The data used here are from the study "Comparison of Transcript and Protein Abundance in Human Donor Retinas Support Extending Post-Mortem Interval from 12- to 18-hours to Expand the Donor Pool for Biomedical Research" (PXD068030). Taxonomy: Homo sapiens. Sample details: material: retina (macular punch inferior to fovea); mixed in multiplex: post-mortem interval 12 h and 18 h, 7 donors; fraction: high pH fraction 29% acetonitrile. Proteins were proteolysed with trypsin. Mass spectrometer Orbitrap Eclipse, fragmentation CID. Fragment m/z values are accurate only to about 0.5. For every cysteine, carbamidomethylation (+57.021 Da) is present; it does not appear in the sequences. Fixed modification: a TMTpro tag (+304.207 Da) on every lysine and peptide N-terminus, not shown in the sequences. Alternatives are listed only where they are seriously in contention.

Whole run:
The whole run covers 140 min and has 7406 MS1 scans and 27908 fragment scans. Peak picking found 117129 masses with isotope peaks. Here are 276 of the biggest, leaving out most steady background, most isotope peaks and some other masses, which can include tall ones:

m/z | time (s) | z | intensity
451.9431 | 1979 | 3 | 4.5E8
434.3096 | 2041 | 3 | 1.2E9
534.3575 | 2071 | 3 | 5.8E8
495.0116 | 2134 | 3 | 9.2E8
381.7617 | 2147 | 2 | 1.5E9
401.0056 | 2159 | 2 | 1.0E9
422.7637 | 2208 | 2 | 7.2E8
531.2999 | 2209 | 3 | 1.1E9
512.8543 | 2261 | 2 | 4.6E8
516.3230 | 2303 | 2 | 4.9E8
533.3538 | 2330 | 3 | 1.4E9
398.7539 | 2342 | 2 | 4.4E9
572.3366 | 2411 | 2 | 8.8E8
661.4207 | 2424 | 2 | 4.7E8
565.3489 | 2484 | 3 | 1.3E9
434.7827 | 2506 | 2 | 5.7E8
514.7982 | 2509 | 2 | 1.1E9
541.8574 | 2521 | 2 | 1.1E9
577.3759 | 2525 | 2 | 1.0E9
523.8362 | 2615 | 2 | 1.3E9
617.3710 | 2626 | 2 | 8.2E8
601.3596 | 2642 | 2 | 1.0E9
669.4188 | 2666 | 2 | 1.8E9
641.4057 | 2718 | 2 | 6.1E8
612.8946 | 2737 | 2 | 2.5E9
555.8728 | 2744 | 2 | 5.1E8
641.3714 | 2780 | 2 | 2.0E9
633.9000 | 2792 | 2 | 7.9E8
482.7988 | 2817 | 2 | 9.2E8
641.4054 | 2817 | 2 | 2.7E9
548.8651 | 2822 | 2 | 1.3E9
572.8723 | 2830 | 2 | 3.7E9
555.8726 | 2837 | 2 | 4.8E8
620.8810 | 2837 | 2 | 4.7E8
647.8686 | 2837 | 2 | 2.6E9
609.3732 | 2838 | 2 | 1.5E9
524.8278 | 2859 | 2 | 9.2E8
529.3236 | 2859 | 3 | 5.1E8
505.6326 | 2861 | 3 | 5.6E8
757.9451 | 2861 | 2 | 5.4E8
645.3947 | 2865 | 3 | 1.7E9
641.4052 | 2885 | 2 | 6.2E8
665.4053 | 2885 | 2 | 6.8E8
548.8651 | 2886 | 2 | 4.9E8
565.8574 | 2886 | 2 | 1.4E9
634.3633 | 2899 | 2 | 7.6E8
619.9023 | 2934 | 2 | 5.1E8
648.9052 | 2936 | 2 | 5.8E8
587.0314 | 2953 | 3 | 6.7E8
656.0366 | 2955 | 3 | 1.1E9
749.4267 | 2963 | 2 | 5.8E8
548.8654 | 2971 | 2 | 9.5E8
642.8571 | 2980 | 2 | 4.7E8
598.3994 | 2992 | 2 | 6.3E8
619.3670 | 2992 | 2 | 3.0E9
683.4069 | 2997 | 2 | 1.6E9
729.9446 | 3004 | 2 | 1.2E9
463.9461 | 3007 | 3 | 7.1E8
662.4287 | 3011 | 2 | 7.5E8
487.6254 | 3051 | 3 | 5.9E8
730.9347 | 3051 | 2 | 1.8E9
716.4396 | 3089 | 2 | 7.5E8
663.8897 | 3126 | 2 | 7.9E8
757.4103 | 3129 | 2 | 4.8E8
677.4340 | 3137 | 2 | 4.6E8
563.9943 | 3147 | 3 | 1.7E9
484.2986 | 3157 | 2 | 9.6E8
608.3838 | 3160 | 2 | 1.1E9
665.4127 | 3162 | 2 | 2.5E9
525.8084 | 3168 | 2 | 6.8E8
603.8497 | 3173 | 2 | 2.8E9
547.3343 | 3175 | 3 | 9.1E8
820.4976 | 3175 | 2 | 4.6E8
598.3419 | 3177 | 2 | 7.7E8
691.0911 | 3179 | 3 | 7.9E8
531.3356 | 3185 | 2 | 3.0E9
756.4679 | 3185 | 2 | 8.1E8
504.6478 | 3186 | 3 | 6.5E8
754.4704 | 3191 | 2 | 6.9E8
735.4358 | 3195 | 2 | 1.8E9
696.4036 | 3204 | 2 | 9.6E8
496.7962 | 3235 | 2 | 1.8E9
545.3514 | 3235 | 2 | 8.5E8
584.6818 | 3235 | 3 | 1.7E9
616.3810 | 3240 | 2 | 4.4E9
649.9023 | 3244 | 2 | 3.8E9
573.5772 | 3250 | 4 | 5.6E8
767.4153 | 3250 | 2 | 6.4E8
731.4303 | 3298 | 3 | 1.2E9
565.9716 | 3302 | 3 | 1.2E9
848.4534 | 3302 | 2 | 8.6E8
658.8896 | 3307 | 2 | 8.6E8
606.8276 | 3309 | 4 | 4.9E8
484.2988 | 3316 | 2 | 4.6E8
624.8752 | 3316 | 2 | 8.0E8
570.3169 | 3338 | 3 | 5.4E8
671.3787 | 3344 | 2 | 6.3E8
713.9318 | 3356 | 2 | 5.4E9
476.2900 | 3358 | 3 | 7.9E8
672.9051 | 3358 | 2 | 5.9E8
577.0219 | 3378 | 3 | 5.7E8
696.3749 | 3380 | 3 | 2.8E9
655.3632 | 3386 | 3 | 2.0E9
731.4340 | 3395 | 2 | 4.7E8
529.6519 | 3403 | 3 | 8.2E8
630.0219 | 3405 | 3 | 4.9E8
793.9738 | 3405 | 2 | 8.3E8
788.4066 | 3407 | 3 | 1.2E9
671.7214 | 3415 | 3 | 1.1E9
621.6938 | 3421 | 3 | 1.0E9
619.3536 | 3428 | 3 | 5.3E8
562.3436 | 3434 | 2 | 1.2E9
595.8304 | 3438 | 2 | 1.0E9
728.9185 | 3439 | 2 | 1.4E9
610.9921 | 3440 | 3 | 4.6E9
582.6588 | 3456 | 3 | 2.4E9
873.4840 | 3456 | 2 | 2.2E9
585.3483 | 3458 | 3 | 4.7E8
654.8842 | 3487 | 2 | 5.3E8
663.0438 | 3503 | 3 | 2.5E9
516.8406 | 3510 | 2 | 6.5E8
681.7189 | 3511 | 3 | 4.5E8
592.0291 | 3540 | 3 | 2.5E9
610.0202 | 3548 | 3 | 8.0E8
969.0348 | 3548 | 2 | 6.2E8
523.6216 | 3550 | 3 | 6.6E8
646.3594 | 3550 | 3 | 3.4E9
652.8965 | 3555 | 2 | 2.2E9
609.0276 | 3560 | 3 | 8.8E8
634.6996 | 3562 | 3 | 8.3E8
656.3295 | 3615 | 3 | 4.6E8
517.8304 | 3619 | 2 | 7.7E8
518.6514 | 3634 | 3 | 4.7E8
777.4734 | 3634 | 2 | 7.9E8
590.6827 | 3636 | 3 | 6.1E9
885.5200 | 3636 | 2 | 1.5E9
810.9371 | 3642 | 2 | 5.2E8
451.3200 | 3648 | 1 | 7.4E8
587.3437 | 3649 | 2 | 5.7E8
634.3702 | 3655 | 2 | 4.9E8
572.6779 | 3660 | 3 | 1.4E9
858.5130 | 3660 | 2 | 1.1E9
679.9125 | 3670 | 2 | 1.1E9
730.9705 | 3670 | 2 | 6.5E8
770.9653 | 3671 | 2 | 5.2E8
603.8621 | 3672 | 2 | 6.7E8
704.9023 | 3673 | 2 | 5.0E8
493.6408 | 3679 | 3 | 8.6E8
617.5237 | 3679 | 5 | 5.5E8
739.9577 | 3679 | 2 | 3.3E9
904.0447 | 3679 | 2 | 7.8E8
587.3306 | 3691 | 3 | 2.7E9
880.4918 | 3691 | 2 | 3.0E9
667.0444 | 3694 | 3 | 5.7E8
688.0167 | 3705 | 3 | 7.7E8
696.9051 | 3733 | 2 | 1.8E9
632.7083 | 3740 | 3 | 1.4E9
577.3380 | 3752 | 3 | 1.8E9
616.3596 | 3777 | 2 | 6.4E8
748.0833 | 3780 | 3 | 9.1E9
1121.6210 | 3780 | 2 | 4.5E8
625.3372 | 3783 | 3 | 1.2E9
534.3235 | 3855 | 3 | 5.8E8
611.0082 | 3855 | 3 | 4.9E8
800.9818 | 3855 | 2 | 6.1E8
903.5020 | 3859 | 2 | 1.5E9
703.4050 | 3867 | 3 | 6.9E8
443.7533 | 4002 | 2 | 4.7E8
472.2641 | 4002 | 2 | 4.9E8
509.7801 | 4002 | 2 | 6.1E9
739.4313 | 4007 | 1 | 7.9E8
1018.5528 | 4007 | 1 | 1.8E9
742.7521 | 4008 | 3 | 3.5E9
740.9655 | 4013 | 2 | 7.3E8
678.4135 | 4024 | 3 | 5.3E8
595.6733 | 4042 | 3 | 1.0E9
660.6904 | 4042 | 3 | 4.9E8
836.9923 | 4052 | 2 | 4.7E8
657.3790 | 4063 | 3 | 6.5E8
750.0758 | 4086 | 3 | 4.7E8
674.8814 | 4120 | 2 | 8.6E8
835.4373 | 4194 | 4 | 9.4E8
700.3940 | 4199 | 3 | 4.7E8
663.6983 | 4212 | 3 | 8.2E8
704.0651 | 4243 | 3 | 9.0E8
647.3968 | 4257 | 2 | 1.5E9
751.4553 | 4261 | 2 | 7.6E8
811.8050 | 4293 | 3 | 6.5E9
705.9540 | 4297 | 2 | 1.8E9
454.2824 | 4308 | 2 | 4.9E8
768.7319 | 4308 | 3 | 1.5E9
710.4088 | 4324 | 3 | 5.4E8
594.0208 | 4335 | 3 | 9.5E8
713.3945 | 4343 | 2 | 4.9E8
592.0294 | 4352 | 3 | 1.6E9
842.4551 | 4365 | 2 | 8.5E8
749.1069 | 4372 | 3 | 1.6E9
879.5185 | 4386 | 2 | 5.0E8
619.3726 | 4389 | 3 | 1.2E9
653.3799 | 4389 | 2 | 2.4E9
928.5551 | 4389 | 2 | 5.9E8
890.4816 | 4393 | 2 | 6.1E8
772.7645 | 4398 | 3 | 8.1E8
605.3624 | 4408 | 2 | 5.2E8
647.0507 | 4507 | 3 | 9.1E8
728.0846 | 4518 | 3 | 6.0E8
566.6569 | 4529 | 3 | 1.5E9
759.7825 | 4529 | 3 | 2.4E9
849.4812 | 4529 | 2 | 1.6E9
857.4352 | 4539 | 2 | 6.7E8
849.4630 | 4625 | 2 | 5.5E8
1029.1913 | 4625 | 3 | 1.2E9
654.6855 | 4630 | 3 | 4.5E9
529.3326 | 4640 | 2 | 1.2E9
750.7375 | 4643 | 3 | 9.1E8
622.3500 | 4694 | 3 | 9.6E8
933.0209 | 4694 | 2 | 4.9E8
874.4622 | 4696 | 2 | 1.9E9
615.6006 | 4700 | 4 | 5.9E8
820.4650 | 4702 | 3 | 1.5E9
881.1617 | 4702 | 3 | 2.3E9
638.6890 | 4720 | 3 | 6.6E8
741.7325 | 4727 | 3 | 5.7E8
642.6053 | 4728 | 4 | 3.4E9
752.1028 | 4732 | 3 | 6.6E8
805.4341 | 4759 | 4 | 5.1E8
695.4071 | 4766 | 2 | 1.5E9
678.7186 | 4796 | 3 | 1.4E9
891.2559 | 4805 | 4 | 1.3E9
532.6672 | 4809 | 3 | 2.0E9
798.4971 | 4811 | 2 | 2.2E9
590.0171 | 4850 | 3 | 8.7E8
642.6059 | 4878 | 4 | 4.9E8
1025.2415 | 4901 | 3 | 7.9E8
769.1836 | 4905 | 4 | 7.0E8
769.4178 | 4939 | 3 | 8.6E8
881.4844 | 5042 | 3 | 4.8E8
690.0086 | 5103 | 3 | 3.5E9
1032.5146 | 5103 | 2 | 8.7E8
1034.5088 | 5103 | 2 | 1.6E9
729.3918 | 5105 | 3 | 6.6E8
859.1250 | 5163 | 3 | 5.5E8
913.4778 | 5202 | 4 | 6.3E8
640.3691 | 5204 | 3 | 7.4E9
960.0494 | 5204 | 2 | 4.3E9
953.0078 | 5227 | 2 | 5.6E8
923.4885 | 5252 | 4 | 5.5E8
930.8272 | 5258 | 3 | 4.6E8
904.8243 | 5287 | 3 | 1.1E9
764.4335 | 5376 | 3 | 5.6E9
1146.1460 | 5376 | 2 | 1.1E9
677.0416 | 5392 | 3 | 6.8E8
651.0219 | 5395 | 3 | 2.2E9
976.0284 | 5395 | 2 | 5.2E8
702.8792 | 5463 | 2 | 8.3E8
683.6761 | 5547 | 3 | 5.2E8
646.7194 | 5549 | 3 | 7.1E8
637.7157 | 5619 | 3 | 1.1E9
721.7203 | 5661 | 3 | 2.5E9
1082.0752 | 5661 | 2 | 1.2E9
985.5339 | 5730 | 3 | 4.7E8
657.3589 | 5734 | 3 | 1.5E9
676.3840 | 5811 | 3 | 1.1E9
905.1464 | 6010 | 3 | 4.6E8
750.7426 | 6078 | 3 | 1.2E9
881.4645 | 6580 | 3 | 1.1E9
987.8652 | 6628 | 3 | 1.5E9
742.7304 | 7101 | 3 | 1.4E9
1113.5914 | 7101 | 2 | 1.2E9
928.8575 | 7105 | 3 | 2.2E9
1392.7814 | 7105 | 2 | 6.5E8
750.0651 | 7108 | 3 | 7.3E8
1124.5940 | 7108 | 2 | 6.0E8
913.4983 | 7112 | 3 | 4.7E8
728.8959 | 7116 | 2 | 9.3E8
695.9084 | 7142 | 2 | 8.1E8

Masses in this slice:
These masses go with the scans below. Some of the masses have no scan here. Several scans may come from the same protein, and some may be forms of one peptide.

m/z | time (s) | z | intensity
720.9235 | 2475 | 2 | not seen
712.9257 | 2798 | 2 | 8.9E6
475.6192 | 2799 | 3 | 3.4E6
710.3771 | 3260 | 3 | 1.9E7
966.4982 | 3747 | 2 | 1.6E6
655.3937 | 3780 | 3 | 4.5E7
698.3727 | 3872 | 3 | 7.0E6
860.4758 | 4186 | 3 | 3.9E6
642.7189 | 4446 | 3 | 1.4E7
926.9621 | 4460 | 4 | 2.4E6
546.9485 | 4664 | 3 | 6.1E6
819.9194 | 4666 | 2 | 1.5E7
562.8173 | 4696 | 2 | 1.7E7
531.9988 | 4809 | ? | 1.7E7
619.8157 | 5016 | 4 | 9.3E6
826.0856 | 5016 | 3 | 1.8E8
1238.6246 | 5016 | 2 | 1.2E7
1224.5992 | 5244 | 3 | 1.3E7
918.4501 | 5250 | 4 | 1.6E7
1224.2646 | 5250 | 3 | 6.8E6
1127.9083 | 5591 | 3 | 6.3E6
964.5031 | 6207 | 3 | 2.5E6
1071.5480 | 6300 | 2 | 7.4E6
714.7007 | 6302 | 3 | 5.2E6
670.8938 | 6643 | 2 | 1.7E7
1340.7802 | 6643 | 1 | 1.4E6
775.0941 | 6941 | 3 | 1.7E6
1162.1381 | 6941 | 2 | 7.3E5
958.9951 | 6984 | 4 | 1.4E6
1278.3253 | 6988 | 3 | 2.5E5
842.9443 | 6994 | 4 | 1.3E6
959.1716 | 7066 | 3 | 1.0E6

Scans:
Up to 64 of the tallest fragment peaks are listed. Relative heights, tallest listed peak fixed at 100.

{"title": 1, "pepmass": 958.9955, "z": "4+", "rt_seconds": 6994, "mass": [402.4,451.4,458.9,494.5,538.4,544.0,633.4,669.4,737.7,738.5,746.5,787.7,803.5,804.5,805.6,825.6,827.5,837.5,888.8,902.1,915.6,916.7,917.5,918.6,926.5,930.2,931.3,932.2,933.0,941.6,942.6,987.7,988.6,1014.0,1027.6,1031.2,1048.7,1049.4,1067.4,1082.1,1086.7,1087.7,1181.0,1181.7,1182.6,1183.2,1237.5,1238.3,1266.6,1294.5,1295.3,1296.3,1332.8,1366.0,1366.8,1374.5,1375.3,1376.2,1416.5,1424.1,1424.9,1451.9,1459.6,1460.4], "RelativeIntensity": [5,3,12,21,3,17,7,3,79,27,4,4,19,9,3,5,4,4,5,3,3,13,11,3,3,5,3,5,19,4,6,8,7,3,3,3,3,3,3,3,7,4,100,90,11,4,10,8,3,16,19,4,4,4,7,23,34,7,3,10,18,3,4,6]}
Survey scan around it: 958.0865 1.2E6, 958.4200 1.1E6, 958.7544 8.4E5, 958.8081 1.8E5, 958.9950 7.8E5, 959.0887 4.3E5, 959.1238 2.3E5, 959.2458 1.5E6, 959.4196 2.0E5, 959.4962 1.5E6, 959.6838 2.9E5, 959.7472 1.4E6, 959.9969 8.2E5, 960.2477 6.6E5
Assigned peaks:
451.4: y3
458.9: b7^2+
494.5: b8^2+
544.0: b9^2+
633.4: b4
737.7: b12^2+
746.5: b5
803.5: b6
804.5: b6 isotope
916.7: b7
987.7: b8
1086.7: b9
1087.7: b9 isotope
1181.0: y21^2+
1237.5: y22^2+
1294.5: y23^2+
1332.8: a11
1374.5: y24^2+
1424.1: y25^2+
Peptide: AAGELGIAVCNIPSAAVEETADSTICHILNLYR - 0.90
Protein: Isoform 2 of C-terminal-binding protein 2 (CTBP2, P56545-2) (or a close relative)

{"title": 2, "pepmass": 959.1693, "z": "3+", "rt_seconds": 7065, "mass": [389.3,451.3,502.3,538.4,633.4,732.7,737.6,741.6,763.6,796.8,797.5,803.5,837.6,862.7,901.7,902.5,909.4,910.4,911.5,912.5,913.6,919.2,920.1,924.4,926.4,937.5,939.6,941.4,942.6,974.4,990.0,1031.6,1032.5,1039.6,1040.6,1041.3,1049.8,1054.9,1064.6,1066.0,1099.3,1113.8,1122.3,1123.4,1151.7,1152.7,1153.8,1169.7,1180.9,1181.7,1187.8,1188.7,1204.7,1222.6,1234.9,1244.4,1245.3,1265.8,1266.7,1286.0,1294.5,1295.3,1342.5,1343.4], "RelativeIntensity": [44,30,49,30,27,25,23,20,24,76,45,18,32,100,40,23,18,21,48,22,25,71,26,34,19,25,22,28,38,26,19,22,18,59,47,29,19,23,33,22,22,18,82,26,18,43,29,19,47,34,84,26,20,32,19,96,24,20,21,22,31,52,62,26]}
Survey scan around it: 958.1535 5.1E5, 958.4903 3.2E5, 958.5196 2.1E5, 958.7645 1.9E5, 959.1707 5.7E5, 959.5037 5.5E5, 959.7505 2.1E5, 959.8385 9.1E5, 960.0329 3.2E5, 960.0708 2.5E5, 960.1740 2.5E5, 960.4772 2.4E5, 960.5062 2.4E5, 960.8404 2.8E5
Assigned peaks:
389.3: y3
502.3: y4
633.4: y5
741.6: b12^2+
862.7: b14^2+
911.5: y7
912.5: y7 isotope
919.2: b15^2+
1031.6: b17-H2O^2+
1039.6: y8
1064.6: b7
1122.3: b18^2+
1151.7: b8
1152.7: y9
1153.8: y9 isotope
1187.8: b19^2+
1204.7: b9-H2O
1222.6: b9
1244.4: b20^2+
1265.8: y10
1294.5: b21^2+
1342.5: b22-H2O^2+
Peptide: TISESELSASATELLQDYMLTLR - 0.99
Protein: Cerebral cavernous malformations 2 protein (CCM2, Q9BSQ5)

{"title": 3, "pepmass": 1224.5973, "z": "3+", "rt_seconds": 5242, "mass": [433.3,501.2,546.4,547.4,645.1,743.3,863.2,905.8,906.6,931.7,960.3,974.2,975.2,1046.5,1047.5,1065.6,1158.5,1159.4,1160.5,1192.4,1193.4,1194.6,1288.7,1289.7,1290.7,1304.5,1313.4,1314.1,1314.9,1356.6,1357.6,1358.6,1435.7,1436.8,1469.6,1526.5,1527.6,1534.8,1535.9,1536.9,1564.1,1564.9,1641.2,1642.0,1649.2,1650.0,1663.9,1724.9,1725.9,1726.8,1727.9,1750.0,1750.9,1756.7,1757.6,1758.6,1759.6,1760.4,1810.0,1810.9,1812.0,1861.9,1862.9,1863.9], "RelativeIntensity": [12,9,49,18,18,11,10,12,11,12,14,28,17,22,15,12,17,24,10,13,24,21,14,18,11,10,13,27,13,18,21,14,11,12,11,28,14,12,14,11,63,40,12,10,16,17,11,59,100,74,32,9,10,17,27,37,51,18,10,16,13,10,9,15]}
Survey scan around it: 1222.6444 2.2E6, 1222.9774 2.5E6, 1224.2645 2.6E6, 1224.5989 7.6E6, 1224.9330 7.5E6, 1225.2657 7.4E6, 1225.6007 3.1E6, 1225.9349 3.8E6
Assigned peaks:
433.3: b2
546.4: b3
547.4: b3 isotope
863.2: y16^2+
931.7: y17^2+ or b6
1046.5: b7
1047.5: b7 isotope
1065.6: y9
1158.5: b18^2+
1192.4: y21^2+
1193.4: y11
1288.7: b9
1314.1: y23^2+
1356.6: y12
1435.7: b10
1436.8: b10 isotope
1469.6: y13 or b24^2+
1526.5: y14
1527.6: y14 isotope
1534.8: b11
1535.9: b11 isotope
1564.1: y27^2+
1641.2: b27^2+
1649.2: y29^2+
1663.9: b12
1724.9: y16
1810.9: b13
1812.0: b13 isotope
1861.9: y17
1862.9: y17 isotope
Peptide: AGLPCQDLEFVQ(+0.98)FHPTGIYGAGCLITEGCR - 0.65; AGLPCQDLEFVQFHPTGIYGAGCLITEGCR picked at isotope +1 - 0.20; AGLPCQ(+0.98)DLEFVQFHPTGIYGAGCLITEGCR - 0.10
Protein: Succinate dehydrogenase [ubiquinone] flavoprotein subunit, mitochondrial (SDHA, P31040)

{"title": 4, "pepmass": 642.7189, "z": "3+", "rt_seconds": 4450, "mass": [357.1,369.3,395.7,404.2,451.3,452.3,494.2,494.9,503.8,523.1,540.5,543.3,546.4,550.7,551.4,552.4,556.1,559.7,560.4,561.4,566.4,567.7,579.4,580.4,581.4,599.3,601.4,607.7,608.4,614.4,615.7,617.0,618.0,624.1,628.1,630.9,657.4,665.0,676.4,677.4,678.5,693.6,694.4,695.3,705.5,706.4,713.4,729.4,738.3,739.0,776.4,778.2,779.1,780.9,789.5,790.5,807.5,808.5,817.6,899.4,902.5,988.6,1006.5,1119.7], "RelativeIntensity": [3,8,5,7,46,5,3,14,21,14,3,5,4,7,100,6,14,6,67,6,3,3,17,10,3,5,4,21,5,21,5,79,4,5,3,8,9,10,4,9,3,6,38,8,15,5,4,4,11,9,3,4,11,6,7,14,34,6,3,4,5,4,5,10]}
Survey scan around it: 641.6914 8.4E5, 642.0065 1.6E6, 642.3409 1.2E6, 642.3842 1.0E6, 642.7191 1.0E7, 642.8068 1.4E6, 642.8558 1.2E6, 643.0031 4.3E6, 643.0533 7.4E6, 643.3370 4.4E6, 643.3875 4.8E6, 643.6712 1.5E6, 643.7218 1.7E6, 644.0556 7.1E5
Assigned peaks:
404.2: y4^2+
451.3: y1
452.3: y1 isotope
494.9: b5-H2O^2+
503.8: b5^2+
551.4: b6-H2O^2+
560.4: b6^2+
580.4: y2
581.4: y2 isotope
617.0: b7^2+
665.0: b8-H2O^2+
676.4: y3-H2O
677.4: y3-NH3
678.5: y3-NH3 isotope
694.4: y3
695.3: y3 isotope
713.4: b3-NH3
738.3: b9^2+
789.5: y4-H2O
790.5: y4-NH3
807.5: y4
808.5: y4 isotope
902.5: y5-H2O
988.6: b5-H2O
1006.5: b5
1119.7: b6
Peptide: RRLM(+15.99)ELLNEK - 0.75; another sequence or form - 0.25
Protein: DEP domain-containing mTOR-interacting protein (DEPTOR, Q8TB45), if the peptide is right

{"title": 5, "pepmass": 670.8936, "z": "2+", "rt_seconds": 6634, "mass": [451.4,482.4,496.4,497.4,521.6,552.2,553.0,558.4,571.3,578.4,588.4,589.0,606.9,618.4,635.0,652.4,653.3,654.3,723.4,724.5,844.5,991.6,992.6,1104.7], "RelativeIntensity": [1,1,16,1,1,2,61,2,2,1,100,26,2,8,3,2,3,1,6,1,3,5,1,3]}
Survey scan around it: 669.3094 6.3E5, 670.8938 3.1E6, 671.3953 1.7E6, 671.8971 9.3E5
Assigned peaks:
618.4: b3
723.4: y6
724.5: y6 isotope
844.5: b5
991.6: b6
992.6: b6 isotope
1104.7: b7
Peptide: TVLPEFLAF - 0.90
Protein: Isoform 2 of C-terminal-binding protein 2 (CTBP2, P56545-2)

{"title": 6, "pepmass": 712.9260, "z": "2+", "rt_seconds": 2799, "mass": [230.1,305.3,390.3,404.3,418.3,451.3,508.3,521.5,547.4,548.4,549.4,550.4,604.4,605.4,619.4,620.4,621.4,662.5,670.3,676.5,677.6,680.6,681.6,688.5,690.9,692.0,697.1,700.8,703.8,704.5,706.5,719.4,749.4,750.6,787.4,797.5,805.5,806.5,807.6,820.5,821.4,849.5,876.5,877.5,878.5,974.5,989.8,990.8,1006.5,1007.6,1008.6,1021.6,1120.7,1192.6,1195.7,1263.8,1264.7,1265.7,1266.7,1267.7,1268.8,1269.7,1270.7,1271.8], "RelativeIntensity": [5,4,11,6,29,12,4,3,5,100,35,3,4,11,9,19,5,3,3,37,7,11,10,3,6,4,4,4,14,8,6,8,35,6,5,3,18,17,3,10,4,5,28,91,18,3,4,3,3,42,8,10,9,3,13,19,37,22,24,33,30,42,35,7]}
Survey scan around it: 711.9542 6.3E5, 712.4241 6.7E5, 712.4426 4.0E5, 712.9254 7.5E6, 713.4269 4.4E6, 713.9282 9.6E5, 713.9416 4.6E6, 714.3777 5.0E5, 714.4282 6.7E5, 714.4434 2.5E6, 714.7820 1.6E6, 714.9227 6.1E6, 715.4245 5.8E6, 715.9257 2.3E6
Assigned peaks:
390.3: a1
418.3: b1
451.3: y1
521.5: a2
548.4: y2
619.4: y3
620.4: b3
621.4: b3 isotope
676.5: y4
677.6: y4 isotope
703.8: precursor-H2O^2+
749.4: b4
750.6: b4 isotope
787.4: y5-H2O
805.5: y5
806.5: b5
807.6: b5 isotope
849.5: a6
876.5: y6
877.5: b6
878.5: b6 isotope
974.5: b7
1007.6: y7
1008.6: y7 isotope
Peptide: LMAEGAPK - 0.99
Protein: Neural cell adhesion molecule L1 (L1CAM, P32004)

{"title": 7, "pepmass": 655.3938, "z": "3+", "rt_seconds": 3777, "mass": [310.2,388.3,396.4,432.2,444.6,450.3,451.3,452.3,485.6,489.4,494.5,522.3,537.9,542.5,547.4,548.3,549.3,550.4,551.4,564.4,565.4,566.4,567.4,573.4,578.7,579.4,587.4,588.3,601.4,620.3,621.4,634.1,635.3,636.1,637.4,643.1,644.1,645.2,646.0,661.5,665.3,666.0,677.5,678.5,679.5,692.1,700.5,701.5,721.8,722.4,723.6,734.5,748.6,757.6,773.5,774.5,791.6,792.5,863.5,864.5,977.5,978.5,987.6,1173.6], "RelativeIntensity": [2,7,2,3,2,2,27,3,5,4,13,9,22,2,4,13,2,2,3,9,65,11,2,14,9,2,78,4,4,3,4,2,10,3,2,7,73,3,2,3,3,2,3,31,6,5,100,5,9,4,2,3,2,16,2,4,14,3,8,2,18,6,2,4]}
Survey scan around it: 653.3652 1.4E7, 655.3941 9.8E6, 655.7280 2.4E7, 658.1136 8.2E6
Assigned peaks:
396.4: y4^2+
451.3: y1
452.3: y1 isotope
489.4: b7^2+
494.5: y6^2+
522.3: a3
537.9: b8^2+
547.4: y2-H2O
548.3: y2-NH3
549.3: y2-NH3 isotope
550.4: b3
551.4: y7^2+
565.4: y2
566.4: y2 isotope
587.4: b9^2+
621.4: b4
644.1: b10^2+
661.5: y3-NH3
678.5: y3
679.5: y3 isotope
700.5: b11^2+
734.5: b5
757.6: b12^2+
791.6: y4
792.5: y4 isotope
863.5: b6
864.5: b6 isotope
977.5: b7
978.5: b7 isotope
987.6: y6
1173.6: b9
Peptide: SGTALENPVLLNK - 0.99
Protein: Ubiquitin-like modifier-activating enzyme ATG7 (ATG7, O95352)

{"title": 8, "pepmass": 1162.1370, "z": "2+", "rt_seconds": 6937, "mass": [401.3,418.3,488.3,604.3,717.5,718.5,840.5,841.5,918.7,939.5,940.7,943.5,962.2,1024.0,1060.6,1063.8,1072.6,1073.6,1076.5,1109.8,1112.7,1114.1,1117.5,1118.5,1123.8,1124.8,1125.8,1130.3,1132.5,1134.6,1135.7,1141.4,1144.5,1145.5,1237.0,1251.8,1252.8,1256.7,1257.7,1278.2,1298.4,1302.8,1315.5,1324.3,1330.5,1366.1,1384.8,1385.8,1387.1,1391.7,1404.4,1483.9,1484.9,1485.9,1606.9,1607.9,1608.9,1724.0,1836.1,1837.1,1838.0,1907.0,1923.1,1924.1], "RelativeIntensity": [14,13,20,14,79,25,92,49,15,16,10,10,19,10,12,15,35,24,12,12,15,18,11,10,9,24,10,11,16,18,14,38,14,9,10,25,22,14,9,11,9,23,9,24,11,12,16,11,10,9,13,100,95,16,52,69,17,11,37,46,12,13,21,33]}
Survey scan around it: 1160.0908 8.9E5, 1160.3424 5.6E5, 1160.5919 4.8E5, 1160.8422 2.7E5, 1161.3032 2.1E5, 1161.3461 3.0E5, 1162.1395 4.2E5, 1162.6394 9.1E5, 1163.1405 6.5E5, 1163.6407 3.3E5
Assigned peaks:
401.3: y3
418.3: b1
488.3: y4
604.3: b2
717.5: b3
718.5: b3 isotope
840.5: y8
841.5: y8 isotope
939.5: y9
940.7: y9 isotope
943.5: b5
1072.6: b6
1073.6: b6 isotope
1251.8: y12
1252.8: y12 isotope
1256.7: b8
1257.7: b8 isotope
1384.8: b9
1385.8: b9 isotope
1483.9: b10
1484.9: b10 isotope
1606.9: y15
1836.1: b14
1837.1: b14 isotope
1923.1: b15
Peptide: IWIPEEPSQVPAALSPVW - 0.99
Protein: Brefeldin A-inhibited guanine nucleotide-exchange protein 2 (ARFGEF2, Q9Y6D5)

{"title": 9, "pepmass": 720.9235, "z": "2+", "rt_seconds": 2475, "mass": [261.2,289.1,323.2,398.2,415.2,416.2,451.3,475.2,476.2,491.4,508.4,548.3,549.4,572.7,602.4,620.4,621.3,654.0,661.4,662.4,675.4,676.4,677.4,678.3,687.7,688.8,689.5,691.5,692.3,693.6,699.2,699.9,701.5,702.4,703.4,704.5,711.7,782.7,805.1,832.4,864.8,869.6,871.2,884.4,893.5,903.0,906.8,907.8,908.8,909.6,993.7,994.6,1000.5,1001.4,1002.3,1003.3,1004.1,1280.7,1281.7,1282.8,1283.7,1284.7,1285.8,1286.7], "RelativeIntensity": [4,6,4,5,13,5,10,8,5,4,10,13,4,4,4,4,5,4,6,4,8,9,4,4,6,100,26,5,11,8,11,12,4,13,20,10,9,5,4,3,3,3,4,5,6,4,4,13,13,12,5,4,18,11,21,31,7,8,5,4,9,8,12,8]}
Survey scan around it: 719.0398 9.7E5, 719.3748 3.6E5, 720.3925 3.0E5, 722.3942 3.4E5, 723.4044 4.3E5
Compared with scan 6, the neutral mass is about 15.99 Da heavier. Shared peaks include scan 6's y1, y2 and y4. Moved by the same mass: that scan's b6 to 893.5.
Assigned peaks:
451.3: y1
548.3: y2
549.4: y2 isotope
602.4: y3-NH3
676.4: y4
677.4: y4 isotope
711.7: precursor-H2O^2+
893.5: b6
Peptide: LM(+15.99)AEGAPK - 0.90
Protein: Neural cell adhesion molecule L1 (L1CAM, P32004)

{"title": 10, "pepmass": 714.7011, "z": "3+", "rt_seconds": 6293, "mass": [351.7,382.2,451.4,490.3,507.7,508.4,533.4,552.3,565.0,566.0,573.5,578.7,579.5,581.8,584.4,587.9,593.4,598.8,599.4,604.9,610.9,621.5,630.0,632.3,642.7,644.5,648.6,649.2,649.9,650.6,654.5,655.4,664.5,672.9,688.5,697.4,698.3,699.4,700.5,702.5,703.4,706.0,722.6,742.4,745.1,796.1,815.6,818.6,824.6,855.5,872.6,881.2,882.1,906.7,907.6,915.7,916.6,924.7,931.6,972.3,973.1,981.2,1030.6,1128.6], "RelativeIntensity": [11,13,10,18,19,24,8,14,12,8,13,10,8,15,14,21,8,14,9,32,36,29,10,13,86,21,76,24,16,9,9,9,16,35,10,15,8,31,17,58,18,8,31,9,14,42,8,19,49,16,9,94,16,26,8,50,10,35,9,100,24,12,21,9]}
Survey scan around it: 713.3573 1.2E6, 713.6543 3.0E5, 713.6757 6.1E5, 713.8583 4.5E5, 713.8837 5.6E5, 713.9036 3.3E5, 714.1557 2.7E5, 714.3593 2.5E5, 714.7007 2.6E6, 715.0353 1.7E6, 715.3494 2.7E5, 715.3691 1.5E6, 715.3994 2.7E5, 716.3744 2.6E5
Assigned peaks:
382.2: y3
490.3: b2
552.3: y5
587.9: b8^2+
644.5: b9^2+
672.9: b10^2+
699.4: y6
700.5: y6 isotope
702.5: b4
703.4: b4 isotope
722.6: b11^2+
796.1: b12^2+
815.6: b13-H2O^2+
824.6: b13^2+
855.5: y8
881.2: b14^2+
915.7: b15-H2O^2+
924.7: b15^2+
972.3: b16-H2O^2+
981.2: b16^2+
1128.6: y10
Peptide: ANPDPNTCLGVFGLSLY - 0.90
Protein: Transformer-2 protein homolog alpha (TRA2A, Q13595)

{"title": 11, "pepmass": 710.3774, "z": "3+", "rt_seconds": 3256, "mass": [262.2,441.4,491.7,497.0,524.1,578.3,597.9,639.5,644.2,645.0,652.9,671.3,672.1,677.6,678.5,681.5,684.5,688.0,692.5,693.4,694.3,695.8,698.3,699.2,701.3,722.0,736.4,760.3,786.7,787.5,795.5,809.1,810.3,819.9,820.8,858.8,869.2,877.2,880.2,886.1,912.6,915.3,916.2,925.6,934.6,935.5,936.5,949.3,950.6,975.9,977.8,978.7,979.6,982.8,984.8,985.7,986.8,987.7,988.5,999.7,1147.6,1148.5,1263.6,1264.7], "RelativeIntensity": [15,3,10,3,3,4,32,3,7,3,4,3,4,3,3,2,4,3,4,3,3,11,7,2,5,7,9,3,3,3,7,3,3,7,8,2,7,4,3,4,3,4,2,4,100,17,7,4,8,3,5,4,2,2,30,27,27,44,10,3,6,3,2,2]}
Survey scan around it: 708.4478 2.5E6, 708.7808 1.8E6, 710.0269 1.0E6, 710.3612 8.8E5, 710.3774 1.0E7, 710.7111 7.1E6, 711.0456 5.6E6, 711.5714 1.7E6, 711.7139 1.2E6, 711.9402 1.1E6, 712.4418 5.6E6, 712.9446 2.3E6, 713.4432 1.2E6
Assigned peaks:
262.2: y2
491.7: b4^2+
597.9: b6^2+
722.0: b8^2+
795.5: b9^2+
877.2: b10^2+
934.6: b11^2+
982.8: b4
1147.6: y9
1148.5: y9 isotope
Peptide: KGSTPDFTFYDSR - 0.99
Protein: Isoform 2 of C-terminal-binding protein 2 (CTBP2, P56545-2)

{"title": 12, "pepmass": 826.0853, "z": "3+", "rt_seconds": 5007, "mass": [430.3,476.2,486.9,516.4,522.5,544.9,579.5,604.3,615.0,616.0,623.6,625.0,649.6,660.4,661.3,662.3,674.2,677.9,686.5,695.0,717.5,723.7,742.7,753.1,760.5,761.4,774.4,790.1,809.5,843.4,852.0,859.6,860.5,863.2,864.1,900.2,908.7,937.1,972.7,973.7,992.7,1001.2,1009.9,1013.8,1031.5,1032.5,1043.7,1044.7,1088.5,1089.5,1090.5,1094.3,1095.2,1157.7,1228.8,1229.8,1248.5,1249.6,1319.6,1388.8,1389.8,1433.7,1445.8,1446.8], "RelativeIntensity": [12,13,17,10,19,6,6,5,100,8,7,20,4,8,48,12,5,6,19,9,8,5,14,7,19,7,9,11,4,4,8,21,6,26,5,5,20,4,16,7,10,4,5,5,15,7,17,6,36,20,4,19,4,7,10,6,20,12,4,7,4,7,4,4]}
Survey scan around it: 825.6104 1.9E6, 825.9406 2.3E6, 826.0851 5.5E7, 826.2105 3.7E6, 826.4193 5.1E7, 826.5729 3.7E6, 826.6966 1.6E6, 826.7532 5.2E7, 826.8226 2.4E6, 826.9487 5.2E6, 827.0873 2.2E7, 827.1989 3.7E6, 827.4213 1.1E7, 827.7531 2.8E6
Assigned peaks:
430.3: b6^2+
476.2: y3
486.9: b7^2+
516.4: y8^2+
522.5: b8^2+
544.9: y9^2+
604.3: y4
615.0: b10^2+
625.0: y10^2+
660.4: y11^2+
661.3: y5
662.3: y5 isotope
695.0: b11^2+
717.5: y12^2+
753.1: y13^2+
760.5: b5
761.4: b5 isotope
774.4: y6
809.5: y14^2+
852.0: b14^2+
859.6: b6
860.5: b6 isotope
908.7: b15^2+
937.1: b16^2+
972.7: b7 or y18^2+
1001.2: b17^2+
1031.5: y8
1032.5: y8 isotope
1043.7: b8
1044.7: b8 isotope
1088.5: y9
1089.5: y9 isotope
1094.3: b18^2+
1157.7: b9
1228.8: b10
1229.8: b10 isotope
1248.5: y10
1249.6: y10 isotope
1319.6: y11
1388.8: b11
1389.8: b11 isotope
1433.7: y12
1445.8: b12
1446.8: b12 isotope
Peptide: DLGGIVLANACGPCIGQWDR - 0.99
Protein: Aconitate hydratase, mitochondrial (ACO2, Q99798)

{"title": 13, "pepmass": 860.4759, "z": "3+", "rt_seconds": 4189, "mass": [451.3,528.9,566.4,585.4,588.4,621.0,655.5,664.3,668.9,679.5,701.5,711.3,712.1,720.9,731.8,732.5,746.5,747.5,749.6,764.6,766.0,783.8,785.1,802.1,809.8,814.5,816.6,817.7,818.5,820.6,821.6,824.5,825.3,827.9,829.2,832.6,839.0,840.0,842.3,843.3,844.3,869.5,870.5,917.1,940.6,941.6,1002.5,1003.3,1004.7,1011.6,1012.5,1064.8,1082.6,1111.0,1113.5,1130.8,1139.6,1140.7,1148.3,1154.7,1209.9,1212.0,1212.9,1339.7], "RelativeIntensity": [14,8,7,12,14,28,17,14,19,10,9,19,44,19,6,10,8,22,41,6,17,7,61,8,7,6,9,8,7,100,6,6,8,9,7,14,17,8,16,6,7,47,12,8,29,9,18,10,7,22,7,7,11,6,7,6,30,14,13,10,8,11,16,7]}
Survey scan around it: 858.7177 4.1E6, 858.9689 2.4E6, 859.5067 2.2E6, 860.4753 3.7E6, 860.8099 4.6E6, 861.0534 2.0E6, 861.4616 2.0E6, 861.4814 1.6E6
Assigned peaks:
528.9: b7^2+
585.4: b8^2+
621.0: b9^2+
712.1: b11-H2O^2+
720.9: b11^2+
747.5: b4
749.6: b12^2+
785.1: b13^2+
820.6: b14^2+
869.5: y8
870.5: y8 isotope
917.1: y19^2+
940.6: y9
1011.6: y10
1012.5: y10 isotope
1082.6: y11
1139.6: y12
1140.7: y12 isotope
1154.7: b21^2+
1339.7: y14
Peptide: SELLHGDLASLGAAAPLQTASPR - 0.99
Protein: Isoform 2 of C-terminal-binding protein 2 (CTBP2, P56545-2)

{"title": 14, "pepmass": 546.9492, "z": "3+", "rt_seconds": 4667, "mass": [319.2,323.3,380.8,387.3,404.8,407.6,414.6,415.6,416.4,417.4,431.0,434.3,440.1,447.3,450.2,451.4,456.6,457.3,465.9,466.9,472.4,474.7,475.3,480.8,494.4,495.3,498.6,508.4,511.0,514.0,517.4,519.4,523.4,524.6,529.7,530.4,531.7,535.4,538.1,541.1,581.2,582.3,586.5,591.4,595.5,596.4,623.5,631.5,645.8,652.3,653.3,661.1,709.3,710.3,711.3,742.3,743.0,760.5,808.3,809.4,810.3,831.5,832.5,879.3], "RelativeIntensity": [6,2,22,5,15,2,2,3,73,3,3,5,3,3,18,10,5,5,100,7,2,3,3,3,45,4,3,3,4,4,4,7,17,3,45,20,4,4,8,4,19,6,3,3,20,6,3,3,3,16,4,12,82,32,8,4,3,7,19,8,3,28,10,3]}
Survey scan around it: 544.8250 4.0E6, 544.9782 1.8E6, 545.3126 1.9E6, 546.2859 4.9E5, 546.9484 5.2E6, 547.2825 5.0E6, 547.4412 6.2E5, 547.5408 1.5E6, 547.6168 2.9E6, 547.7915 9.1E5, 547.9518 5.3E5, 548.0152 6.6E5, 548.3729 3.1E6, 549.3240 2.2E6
Assigned peaks:
319.2: y2
380.8: b4^2+
404.8: y7^2+
416.4: b5^2+
450.2: y3
465.9: b6^2+
494.4: b7^2+
517.4: b2
529.7: b8^2+
581.2: y4
582.3: y4 isotope
595.5: b9^2+
631.5: b3
652.3: y5
653.3: y5 isotope
661.1: b10^2+
709.3: y6
710.3: y6 isotope
760.5: b4
808.3: y7
809.4: y7 isotope
831.5: b5
832.5: b5 isotope
879.3: y8
Peptide: VLNEAVGAMMYH - 0.99
Protein: Isoform 2 of C-terminal-binding protein 2 (CTBP2, P56545-2) (or a close relative)

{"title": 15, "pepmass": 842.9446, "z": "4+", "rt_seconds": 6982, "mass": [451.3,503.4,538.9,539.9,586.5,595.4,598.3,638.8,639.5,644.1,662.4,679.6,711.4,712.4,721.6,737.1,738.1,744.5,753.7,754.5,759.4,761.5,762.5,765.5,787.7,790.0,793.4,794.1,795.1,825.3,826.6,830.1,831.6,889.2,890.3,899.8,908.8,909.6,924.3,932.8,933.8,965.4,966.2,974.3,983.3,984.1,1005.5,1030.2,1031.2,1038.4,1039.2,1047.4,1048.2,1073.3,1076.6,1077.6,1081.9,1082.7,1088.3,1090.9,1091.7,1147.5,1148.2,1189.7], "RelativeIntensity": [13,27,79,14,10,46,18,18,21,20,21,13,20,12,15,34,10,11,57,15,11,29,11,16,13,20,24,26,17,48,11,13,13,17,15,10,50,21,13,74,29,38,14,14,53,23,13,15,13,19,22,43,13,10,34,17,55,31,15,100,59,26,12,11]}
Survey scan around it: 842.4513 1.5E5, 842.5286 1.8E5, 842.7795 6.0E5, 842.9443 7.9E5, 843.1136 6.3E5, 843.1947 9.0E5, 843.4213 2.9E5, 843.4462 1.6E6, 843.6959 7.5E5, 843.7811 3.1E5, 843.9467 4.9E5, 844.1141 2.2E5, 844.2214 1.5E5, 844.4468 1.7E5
Assigned peaks:
586.5: y5
662.4: b3
761.5: b4
762.5: b4 isotope
825.3: y14^2+
889.2: y15^2+
932.8: y16^2+
983.3: y17^2+
1005.5: b6
1047.4: y18^2+
1076.6: b7
1077.6: b7 isotope
1090.9: y19^2+
1147.5: y20^2+
1189.7: b8
Peptide: VEEVEDAISQTSQTLQLLIEHDPVSQR - 0.90
Protein: LIM domain kinase 2 (LIMK2, P53671)

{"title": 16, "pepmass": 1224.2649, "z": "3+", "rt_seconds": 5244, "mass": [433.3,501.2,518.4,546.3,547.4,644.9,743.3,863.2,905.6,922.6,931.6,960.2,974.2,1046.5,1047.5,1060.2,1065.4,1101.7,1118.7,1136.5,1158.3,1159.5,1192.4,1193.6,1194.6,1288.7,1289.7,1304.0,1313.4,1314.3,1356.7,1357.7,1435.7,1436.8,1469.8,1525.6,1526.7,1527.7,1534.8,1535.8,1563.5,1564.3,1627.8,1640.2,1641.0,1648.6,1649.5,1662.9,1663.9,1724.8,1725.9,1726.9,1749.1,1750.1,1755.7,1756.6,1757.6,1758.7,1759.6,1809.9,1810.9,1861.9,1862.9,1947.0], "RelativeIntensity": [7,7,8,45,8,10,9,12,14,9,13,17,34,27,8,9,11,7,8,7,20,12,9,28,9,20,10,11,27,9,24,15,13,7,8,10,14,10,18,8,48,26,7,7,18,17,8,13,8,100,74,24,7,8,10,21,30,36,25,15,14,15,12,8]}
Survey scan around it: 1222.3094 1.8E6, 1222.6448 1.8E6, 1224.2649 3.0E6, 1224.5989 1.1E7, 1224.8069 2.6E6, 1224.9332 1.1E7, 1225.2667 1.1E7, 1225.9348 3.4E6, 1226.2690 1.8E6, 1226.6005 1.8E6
Assigned peaks:
433.3: b2
518.4: a3
546.3: b3
547.4: b3 isotope
644.9: b9^2+
863.2: y16^2+
905.6: b13^2+
922.6: y17-H2O^2+
931.6: y17^2+ or b6
974.2: b14^2+
1046.5: b7
1047.5: b7 isotope
1060.2: y19-H2O^2+
1065.4: y9
1101.7: b17^2+
1136.5: y10
1158.3: b18^2+
1192.4: y21^2+
1193.6: y11
1194.6: y11 isotope
1288.7: b9
1289.7: b9 isotope
1304.0: b21^2+
1313.4: y23^2+
1356.7: y12
1357.7: y12 isotope
1435.7: b10
1436.8: b10 isotope
1469.8: y13
1525.6: b25^2+
1526.7: y14
1527.7: y14 isotope
1534.8: b11
1535.8: b11 isotope
1563.5: y27^2+
1627.8: y15
1640.2: b27^2+
1648.6: y29^2+
1662.9: b12
1663.9: b12 isotope
1724.8: y16
1725.9: y16 isotope
1749.1: b29^2+
1809.9: b13
1810.9: b13 isotope
1861.9: y17
1862.9: y17 isotope
1947.0: b14
Peptide: AGLPCQDLEFVQFHPTGIYGAGCLITEGCR - 0.99
Protein: Succinate dehydrogenase [ubiquinone] flavoprotein subunit, mitochondrial (SDHA, P31040)

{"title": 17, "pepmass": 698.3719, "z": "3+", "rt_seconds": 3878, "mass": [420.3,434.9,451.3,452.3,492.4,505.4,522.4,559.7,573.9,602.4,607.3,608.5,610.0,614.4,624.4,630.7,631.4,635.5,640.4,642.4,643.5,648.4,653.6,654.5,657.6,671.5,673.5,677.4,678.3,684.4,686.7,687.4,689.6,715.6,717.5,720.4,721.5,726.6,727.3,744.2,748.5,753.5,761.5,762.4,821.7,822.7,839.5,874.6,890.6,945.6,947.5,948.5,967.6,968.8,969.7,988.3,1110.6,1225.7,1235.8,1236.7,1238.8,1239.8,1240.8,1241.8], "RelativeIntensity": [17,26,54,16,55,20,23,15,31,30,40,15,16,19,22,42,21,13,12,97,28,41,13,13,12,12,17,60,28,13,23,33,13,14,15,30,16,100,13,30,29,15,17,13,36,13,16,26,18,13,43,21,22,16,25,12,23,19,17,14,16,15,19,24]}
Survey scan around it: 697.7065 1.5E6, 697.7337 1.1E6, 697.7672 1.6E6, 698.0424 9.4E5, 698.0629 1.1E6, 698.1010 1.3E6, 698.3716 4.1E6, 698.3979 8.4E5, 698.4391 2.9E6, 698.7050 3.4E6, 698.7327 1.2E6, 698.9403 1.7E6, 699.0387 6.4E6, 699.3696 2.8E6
Assigned peaks:
434.9: b5^2+
492.4: b6^2+
505.4: b2
573.9: b7^2+
602.4: b8^2+
607.3: y5
608.5: y5 isotope
614.4: a3
624.4: b3-H2O
630.7: b9^2+
642.4: b3
643.5: b3 isotope
687.4: b10^2+
720.4: y6
726.6: y13^2+
744.2: b11^2+
890.6: y8
947.5: y9
948.5: y9 isotope
1110.6: y10
1225.7: y11
Peptide: LSHPEDYGGLIFTSPR - 0.99
Protein: Uroporphyrinogen-III synthase (Mgu, P10746)

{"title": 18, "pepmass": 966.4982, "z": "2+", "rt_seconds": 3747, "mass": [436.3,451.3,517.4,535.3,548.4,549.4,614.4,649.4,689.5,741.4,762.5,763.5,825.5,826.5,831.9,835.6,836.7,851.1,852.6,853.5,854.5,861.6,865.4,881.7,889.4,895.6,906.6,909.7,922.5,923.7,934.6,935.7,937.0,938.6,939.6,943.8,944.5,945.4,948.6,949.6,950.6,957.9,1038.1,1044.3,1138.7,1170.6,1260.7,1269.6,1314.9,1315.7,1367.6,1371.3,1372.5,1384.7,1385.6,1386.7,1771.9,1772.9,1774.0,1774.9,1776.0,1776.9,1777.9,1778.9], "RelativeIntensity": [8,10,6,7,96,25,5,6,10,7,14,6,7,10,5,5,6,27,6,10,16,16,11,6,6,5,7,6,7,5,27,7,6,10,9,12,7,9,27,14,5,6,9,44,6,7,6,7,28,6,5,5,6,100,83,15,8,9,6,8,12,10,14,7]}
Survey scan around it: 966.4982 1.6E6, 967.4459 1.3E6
Assigned peaks:
436.3: b1
451.3: y1
517.4: b2-H2O
535.3: b2
548.4: y2
549.4: y2 isotope
649.4: b3
762.5: b4
763.5: b4 isotope
1138.7: b7
1170.6: y7
1269.6: b8
1367.6: b9-NH3
1384.7: b9
1385.6: b9 isotope
Peptide: MVNLSECMDPK - 0.99
Protein: Ubiquitin-like modifier-activating enzyme ATG7 (ATG7, O95352)

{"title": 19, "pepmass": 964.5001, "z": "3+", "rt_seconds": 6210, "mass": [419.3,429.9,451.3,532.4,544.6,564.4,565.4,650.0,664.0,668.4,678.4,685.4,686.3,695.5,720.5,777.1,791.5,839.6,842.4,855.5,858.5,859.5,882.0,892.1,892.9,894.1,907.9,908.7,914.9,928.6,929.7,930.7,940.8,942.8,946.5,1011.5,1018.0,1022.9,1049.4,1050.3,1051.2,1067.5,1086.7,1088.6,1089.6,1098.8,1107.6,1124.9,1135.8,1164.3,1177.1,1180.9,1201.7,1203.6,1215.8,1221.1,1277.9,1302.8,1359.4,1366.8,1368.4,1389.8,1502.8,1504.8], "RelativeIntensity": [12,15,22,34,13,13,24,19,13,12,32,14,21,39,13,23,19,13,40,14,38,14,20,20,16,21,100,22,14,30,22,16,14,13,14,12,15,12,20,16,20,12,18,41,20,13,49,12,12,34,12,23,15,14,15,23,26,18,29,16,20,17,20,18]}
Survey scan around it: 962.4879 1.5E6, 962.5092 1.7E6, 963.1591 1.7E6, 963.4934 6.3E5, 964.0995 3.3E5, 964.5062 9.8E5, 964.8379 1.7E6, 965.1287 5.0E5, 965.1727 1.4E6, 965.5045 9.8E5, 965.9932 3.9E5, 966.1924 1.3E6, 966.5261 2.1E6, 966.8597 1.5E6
Assigned peaks:
419.3: b1
451.3: y3
532.4: b2
565.4: y4
678.4: y5
685.4: b11-H2O^2+
695.5: y11^2+
791.5: y6
858.5: b6
859.5: b6 isotope
928.6: y7
929.7: y7 isotope
1051.2: b17^2+
1086.7: b8
1088.6: y8
1089.6: y8 isotope
1098.8: b18-H2O^2+
1107.6: b18^2+
1164.3: b19^2+
1180.9: y21^2+
1201.7: y9
1215.8: b9
1221.1: b20^2+
1277.9: b21^2+
1302.8: y10
1359.4: b22^2+
1389.8: y11
1502.8: b12
1504.8: y12
Peptide: NIPSAAVEETADSTICHILNLYR - 0.99
Protein: Isoform 2 of C-terminal-binding protein 2 (CTBP2, P56545-2) (or a close relative)

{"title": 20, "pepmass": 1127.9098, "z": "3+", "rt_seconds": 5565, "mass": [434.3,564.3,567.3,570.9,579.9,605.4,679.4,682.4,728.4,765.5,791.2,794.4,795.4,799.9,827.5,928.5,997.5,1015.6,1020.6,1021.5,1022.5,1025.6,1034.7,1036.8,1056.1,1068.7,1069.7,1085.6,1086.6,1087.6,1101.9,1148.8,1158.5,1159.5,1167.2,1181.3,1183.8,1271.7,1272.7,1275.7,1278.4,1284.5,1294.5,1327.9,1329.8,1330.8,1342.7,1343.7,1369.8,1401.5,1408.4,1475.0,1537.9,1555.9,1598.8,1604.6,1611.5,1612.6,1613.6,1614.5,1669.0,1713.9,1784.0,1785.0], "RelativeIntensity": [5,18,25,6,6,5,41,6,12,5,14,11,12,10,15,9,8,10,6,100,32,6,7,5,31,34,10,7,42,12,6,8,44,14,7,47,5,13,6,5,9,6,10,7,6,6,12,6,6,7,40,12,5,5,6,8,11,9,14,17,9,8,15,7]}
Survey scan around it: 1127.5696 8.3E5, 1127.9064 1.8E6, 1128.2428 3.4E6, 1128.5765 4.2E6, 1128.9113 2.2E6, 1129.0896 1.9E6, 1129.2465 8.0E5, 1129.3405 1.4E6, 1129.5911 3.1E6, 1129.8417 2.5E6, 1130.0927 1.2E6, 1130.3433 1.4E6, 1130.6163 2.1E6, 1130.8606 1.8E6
Assigned peaks:
434.3: b1
564.3: b2-NH3
567.3: y5
579.9: y10^2+
682.4: y6
728.4: b3
795.4: y7
799.9: y14^2+
827.5: b4
928.5: b5
997.5: b6-H2O
1015.6: b6
1020.6: b15^2+
1021.5: y9
1022.5: y9 isotope
1056.1: b16^2+
1068.7: b7-H2O
1069.7: b7-H2O isotope
1086.6: b7
1087.6: b7 isotope
1148.8: y20^2+
1158.5: y10
1159.5: y10 isotope
1181.3: b18^2+
1271.7: y11
1272.7: y11 isotope
1278.4: y23^2+
1294.5: b20^2+
1327.9: y24^2+
1342.7: y12
1343.7: y12 isotope
1369.8: b9
1401.5: y25^2+
1408.4: b22^2+
1475.0: y26^2+
1537.9: b11-H2O
1555.9: b11
1598.8: y14
1604.6: b26^2+
1669.0: b12
1713.9: y15
1784.0: b13
1785.0: b13 isotope
Peptide: EFFVTSAPWSVIDQQAIHPELN(+0.98)GATYR - 0.98
Protein: Isoform 2 of C-terminal-binding protein 2 (CTBP2, P56545-2) (or a close relative)

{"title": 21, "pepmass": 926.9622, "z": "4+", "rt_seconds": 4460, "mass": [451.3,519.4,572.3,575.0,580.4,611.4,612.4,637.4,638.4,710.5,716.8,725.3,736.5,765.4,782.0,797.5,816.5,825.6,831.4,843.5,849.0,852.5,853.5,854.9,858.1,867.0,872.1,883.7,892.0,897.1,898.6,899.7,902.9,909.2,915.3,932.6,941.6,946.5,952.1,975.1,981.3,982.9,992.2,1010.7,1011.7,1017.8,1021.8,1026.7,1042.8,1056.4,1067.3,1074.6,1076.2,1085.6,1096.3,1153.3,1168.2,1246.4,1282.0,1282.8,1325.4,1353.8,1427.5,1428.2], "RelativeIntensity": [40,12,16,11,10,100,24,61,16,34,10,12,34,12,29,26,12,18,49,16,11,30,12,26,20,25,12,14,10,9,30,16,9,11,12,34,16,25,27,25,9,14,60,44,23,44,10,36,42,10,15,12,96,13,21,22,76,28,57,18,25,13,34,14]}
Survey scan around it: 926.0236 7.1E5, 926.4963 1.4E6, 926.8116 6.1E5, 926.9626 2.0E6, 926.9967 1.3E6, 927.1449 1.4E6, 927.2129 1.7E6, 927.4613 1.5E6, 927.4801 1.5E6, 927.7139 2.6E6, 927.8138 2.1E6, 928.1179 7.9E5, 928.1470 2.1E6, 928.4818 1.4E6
Assigned peaks:
451.3: y1
572.3: y8^2+
580.4: y2
637.4: y3
638.4: y3 isotope
765.4: y4
843.5: y13^2+
852.5: y5
853.5: y5 isotope
946.5: b14^2+
975.1: b15^2+
1010.7: b16^2+
1056.4: y7
1096.3: b18^2+
1153.3: b19^2+
1246.4: b20^2+
1282.0: b21^2+
1325.4: b22^2+
1353.8: b23^2+
1427.5: b24^2+
Peptide: LYNPENIYLSEHGGGAGNNWASGFSQGEK - 0.99
Protein: Tubulin gamma-2 chain (TUBG2, Q9NRH3) (or a close relative)

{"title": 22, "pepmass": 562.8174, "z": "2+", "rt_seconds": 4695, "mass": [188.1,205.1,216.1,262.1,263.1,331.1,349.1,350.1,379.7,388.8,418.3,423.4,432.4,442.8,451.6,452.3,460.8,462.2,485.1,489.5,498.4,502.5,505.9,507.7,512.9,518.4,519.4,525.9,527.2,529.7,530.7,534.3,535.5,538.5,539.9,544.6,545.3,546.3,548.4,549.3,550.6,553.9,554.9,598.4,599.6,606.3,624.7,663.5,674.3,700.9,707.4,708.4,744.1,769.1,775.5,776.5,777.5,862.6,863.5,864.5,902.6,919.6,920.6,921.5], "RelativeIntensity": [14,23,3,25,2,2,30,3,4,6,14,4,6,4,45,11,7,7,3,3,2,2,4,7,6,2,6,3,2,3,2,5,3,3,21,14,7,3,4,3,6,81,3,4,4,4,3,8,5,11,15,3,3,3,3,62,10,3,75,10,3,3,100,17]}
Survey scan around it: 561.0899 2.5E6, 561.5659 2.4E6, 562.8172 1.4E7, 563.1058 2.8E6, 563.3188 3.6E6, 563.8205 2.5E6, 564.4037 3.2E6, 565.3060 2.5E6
Assigned peaks:
188.1: y1-NH3
205.1: y1
262.1: y2
331.1: y3-H2O
349.1: y3
350.1: y3 isotope
418.3: b1
462.2: y4
519.4: b2
548.4: a3
553.9: precursor-H2O^2+
606.3: y6
663.5: b4
707.4: y7
708.4: y7 isotope
776.5: b5
777.5: b5 isotope
863.5: b6
864.5: b6 isotope
902.6: b7-H2O
920.6: b7
921.5: b7 isotope
Peptide: LTGSLSGW - 0.99
Protein: Aconitate hydratase, mitochondrial (ACO2, Q99798)

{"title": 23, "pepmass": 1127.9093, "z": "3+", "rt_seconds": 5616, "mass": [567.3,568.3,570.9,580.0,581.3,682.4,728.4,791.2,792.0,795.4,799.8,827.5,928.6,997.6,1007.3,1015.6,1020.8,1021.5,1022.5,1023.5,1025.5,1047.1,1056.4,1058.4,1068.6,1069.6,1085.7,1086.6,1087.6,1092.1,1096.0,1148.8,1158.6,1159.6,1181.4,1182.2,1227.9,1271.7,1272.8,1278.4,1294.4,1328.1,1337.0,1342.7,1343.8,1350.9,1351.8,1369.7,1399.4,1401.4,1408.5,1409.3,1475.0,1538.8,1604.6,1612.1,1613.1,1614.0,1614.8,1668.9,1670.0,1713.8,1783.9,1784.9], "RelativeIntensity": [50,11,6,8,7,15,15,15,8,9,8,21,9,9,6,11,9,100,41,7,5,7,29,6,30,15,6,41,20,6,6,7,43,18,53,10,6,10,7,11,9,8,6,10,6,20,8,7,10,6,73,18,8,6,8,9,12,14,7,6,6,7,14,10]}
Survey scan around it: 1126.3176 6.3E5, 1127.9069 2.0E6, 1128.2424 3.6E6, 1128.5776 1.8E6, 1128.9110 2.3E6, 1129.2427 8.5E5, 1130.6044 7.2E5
The same precursor as scan 20. Recurring here: that scan's y11, y12, y14^2+, y15, y20^2+, y23^2+, y25^2+ and y26^2+.
Assigned peaks:
567.3: y5
568.3: y5 isotope
580.0: y10^2+
581.3: b2
682.4: y6
728.4: b3
795.4: y7
799.8: y14^2+
827.5: b4
928.6: b5
997.6: b6-H2O
1007.3: y18^2+
1015.6: b6
1020.8: b15^2+
1021.5: y9
1022.5: y9 isotope
1047.1: b16-H2O^2+
1056.4: b16^2+
1068.6: b7-H2O
1069.6: b7-H2O isotope
1086.6: b7
1087.6: b7 isotope
1148.8: y20^2+
1158.6: y10
1159.6: y10 isotope
1181.4: b18^2+
1227.9: y22^2+
1271.7: y11
1272.8: y11 isotope
1278.4: y23^2+
1294.4: b20^2+
1342.7: y12
1343.8: y12 isotope
1350.9: b21^2+
1369.7: b9
1399.4: b22-H2O^2+
1401.4: y25^2+
1408.5: b22^2+
1475.0: y26^2+
1604.6: b26^2+
1668.9: b12
1670.0: b12 isotope
1713.8: y15
1783.9: b13
1784.9: b13 isotope
Peptide: EFFVTSAPWSVIDQQAIHPELN(+0.98)GATYR - 0.98
Protein: Isoform 2 of C-terminal-binding protein 2 (CTBP2, P56545-2) (or a close relative)

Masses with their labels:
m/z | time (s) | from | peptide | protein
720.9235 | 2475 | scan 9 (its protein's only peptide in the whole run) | LM(+15.99)AEGAPK | L1CAM (rests on one peptide)
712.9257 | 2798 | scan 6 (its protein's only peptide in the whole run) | LMAEGAPK | L1CAM (rests on one peptide)
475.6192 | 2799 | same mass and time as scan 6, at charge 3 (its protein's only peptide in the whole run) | LMAEGAPK | L1CAM (rests on one peptide)
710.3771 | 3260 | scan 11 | KGSTPDFTFYDSR | CTBP2
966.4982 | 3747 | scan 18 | MVNLSECMDPK | ATG7
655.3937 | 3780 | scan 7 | SGTALENPVLLNK | ATG7
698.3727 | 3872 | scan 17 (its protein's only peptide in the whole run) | LSHPEDYGGLIFTSPR | Mgu (rests on one peptide)
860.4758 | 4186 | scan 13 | SELLHGDLASLGAAAPLQTASPR | CTBP2
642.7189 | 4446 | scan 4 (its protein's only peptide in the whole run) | RRLM(+15.99)ELLNEK (uncertain) | DEPTOR, if the peptide is right (rests on one peptide)
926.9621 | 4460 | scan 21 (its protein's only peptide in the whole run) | LYNPENIYLSEHGGGAGNNWASGFSQGEK | TUBG2 (or a close relative) (rests on one peptide)
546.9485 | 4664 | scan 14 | VLNEAVGAMMYH | CTBP2 (or a close relative)
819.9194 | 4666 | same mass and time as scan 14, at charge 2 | VLNEAVGAMMYH | CTBP2 (or a close relative)
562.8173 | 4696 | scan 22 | LTGSLSGW | ACO2
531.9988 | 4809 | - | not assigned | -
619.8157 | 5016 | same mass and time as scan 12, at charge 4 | DLGGIVLANACGPCIGQWDR | ACO2
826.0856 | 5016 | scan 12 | DLGGIVLANACGPCIGQWDR | ACO2
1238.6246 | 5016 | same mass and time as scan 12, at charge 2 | DLGGIVLANACGPCIGQWDR | ACO2
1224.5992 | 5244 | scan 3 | AGLPCQDLEFVQ(+0.98)FHPTGIYGAGCLITEGCR (modification uncertain) | SDHA
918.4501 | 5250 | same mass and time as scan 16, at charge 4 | AGLPCQDLEFVQFHPTGIYGAGCLITEGCR | SDHA
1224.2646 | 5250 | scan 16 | AGLPCQDLEFVQFHPTGIYGAGCLITEGCR | SDHA
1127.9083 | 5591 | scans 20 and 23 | EFFVTSAPWSVIDQQAIHPELN(+0.98)GATYR | CTBP2 (or a close relative)
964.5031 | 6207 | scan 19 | NIPSAAVEETADSTICHILNLYR | CTBP2 (or a close relative)
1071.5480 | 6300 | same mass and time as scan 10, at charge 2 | ANPDPNTCLGVFGLSLY | TRA2A
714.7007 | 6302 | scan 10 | ANPDPNTCLGVFGLSLY | TRA2A
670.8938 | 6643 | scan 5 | TVLPEFLAF | CTBP2
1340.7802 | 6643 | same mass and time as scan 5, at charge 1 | TVLPEFLAF | CTBP2
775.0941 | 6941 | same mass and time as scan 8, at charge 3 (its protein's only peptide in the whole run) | IWIPEEPSQVPAALSPVW | ARFGEF2 (rests on one peptide)
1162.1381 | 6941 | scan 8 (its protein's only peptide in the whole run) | IWIPEEPSQVPAALSPVW | ARFGEF2 (rests on one peptide)
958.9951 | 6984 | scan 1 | AAGELGIAVCNIPSAAVEETADSTICHILNLYR | CTBP2 (or a close relative)
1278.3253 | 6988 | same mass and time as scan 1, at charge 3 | AAGELGIAVCNIPSAAVEETADSTICHILNLYR | CTBP2 (or a close relative)
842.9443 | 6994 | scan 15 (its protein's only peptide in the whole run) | VEEVEDAISQTSQTLQLLIEHDPVSQR | LIMK2 (rests on one peptide)
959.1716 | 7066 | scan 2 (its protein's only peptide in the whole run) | TISESELSASATELLQDYMLTLR | CCM2 (rests on one peptide)

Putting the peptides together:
- Scans 1, 5, 11, 13, 14, 19, 20 and 23: 7 peptides of Isoform 2 of C-terminal-binding protein 2 (CTBP2, P56545-2). These scans cover residues 83-95, 288-296, 376-398, 612-623, 655-687 and 900-926 of its 985 residues. 4 of the peptides could also come from a close relative.
- Scans 7 and 18: 2 peptides of Ubiquitin-like modifier-activating enzyme ATG7 (ATG7, O95352). These scans cover residues 118-130 and 316-326 of its 703 residues.
- Scans 12 and 22: 2 peptides of Aconitate hydratase, mitochondrial (ACO2, Q99798). These scans cover residues 234-241 and 438-457 of its 780 residues.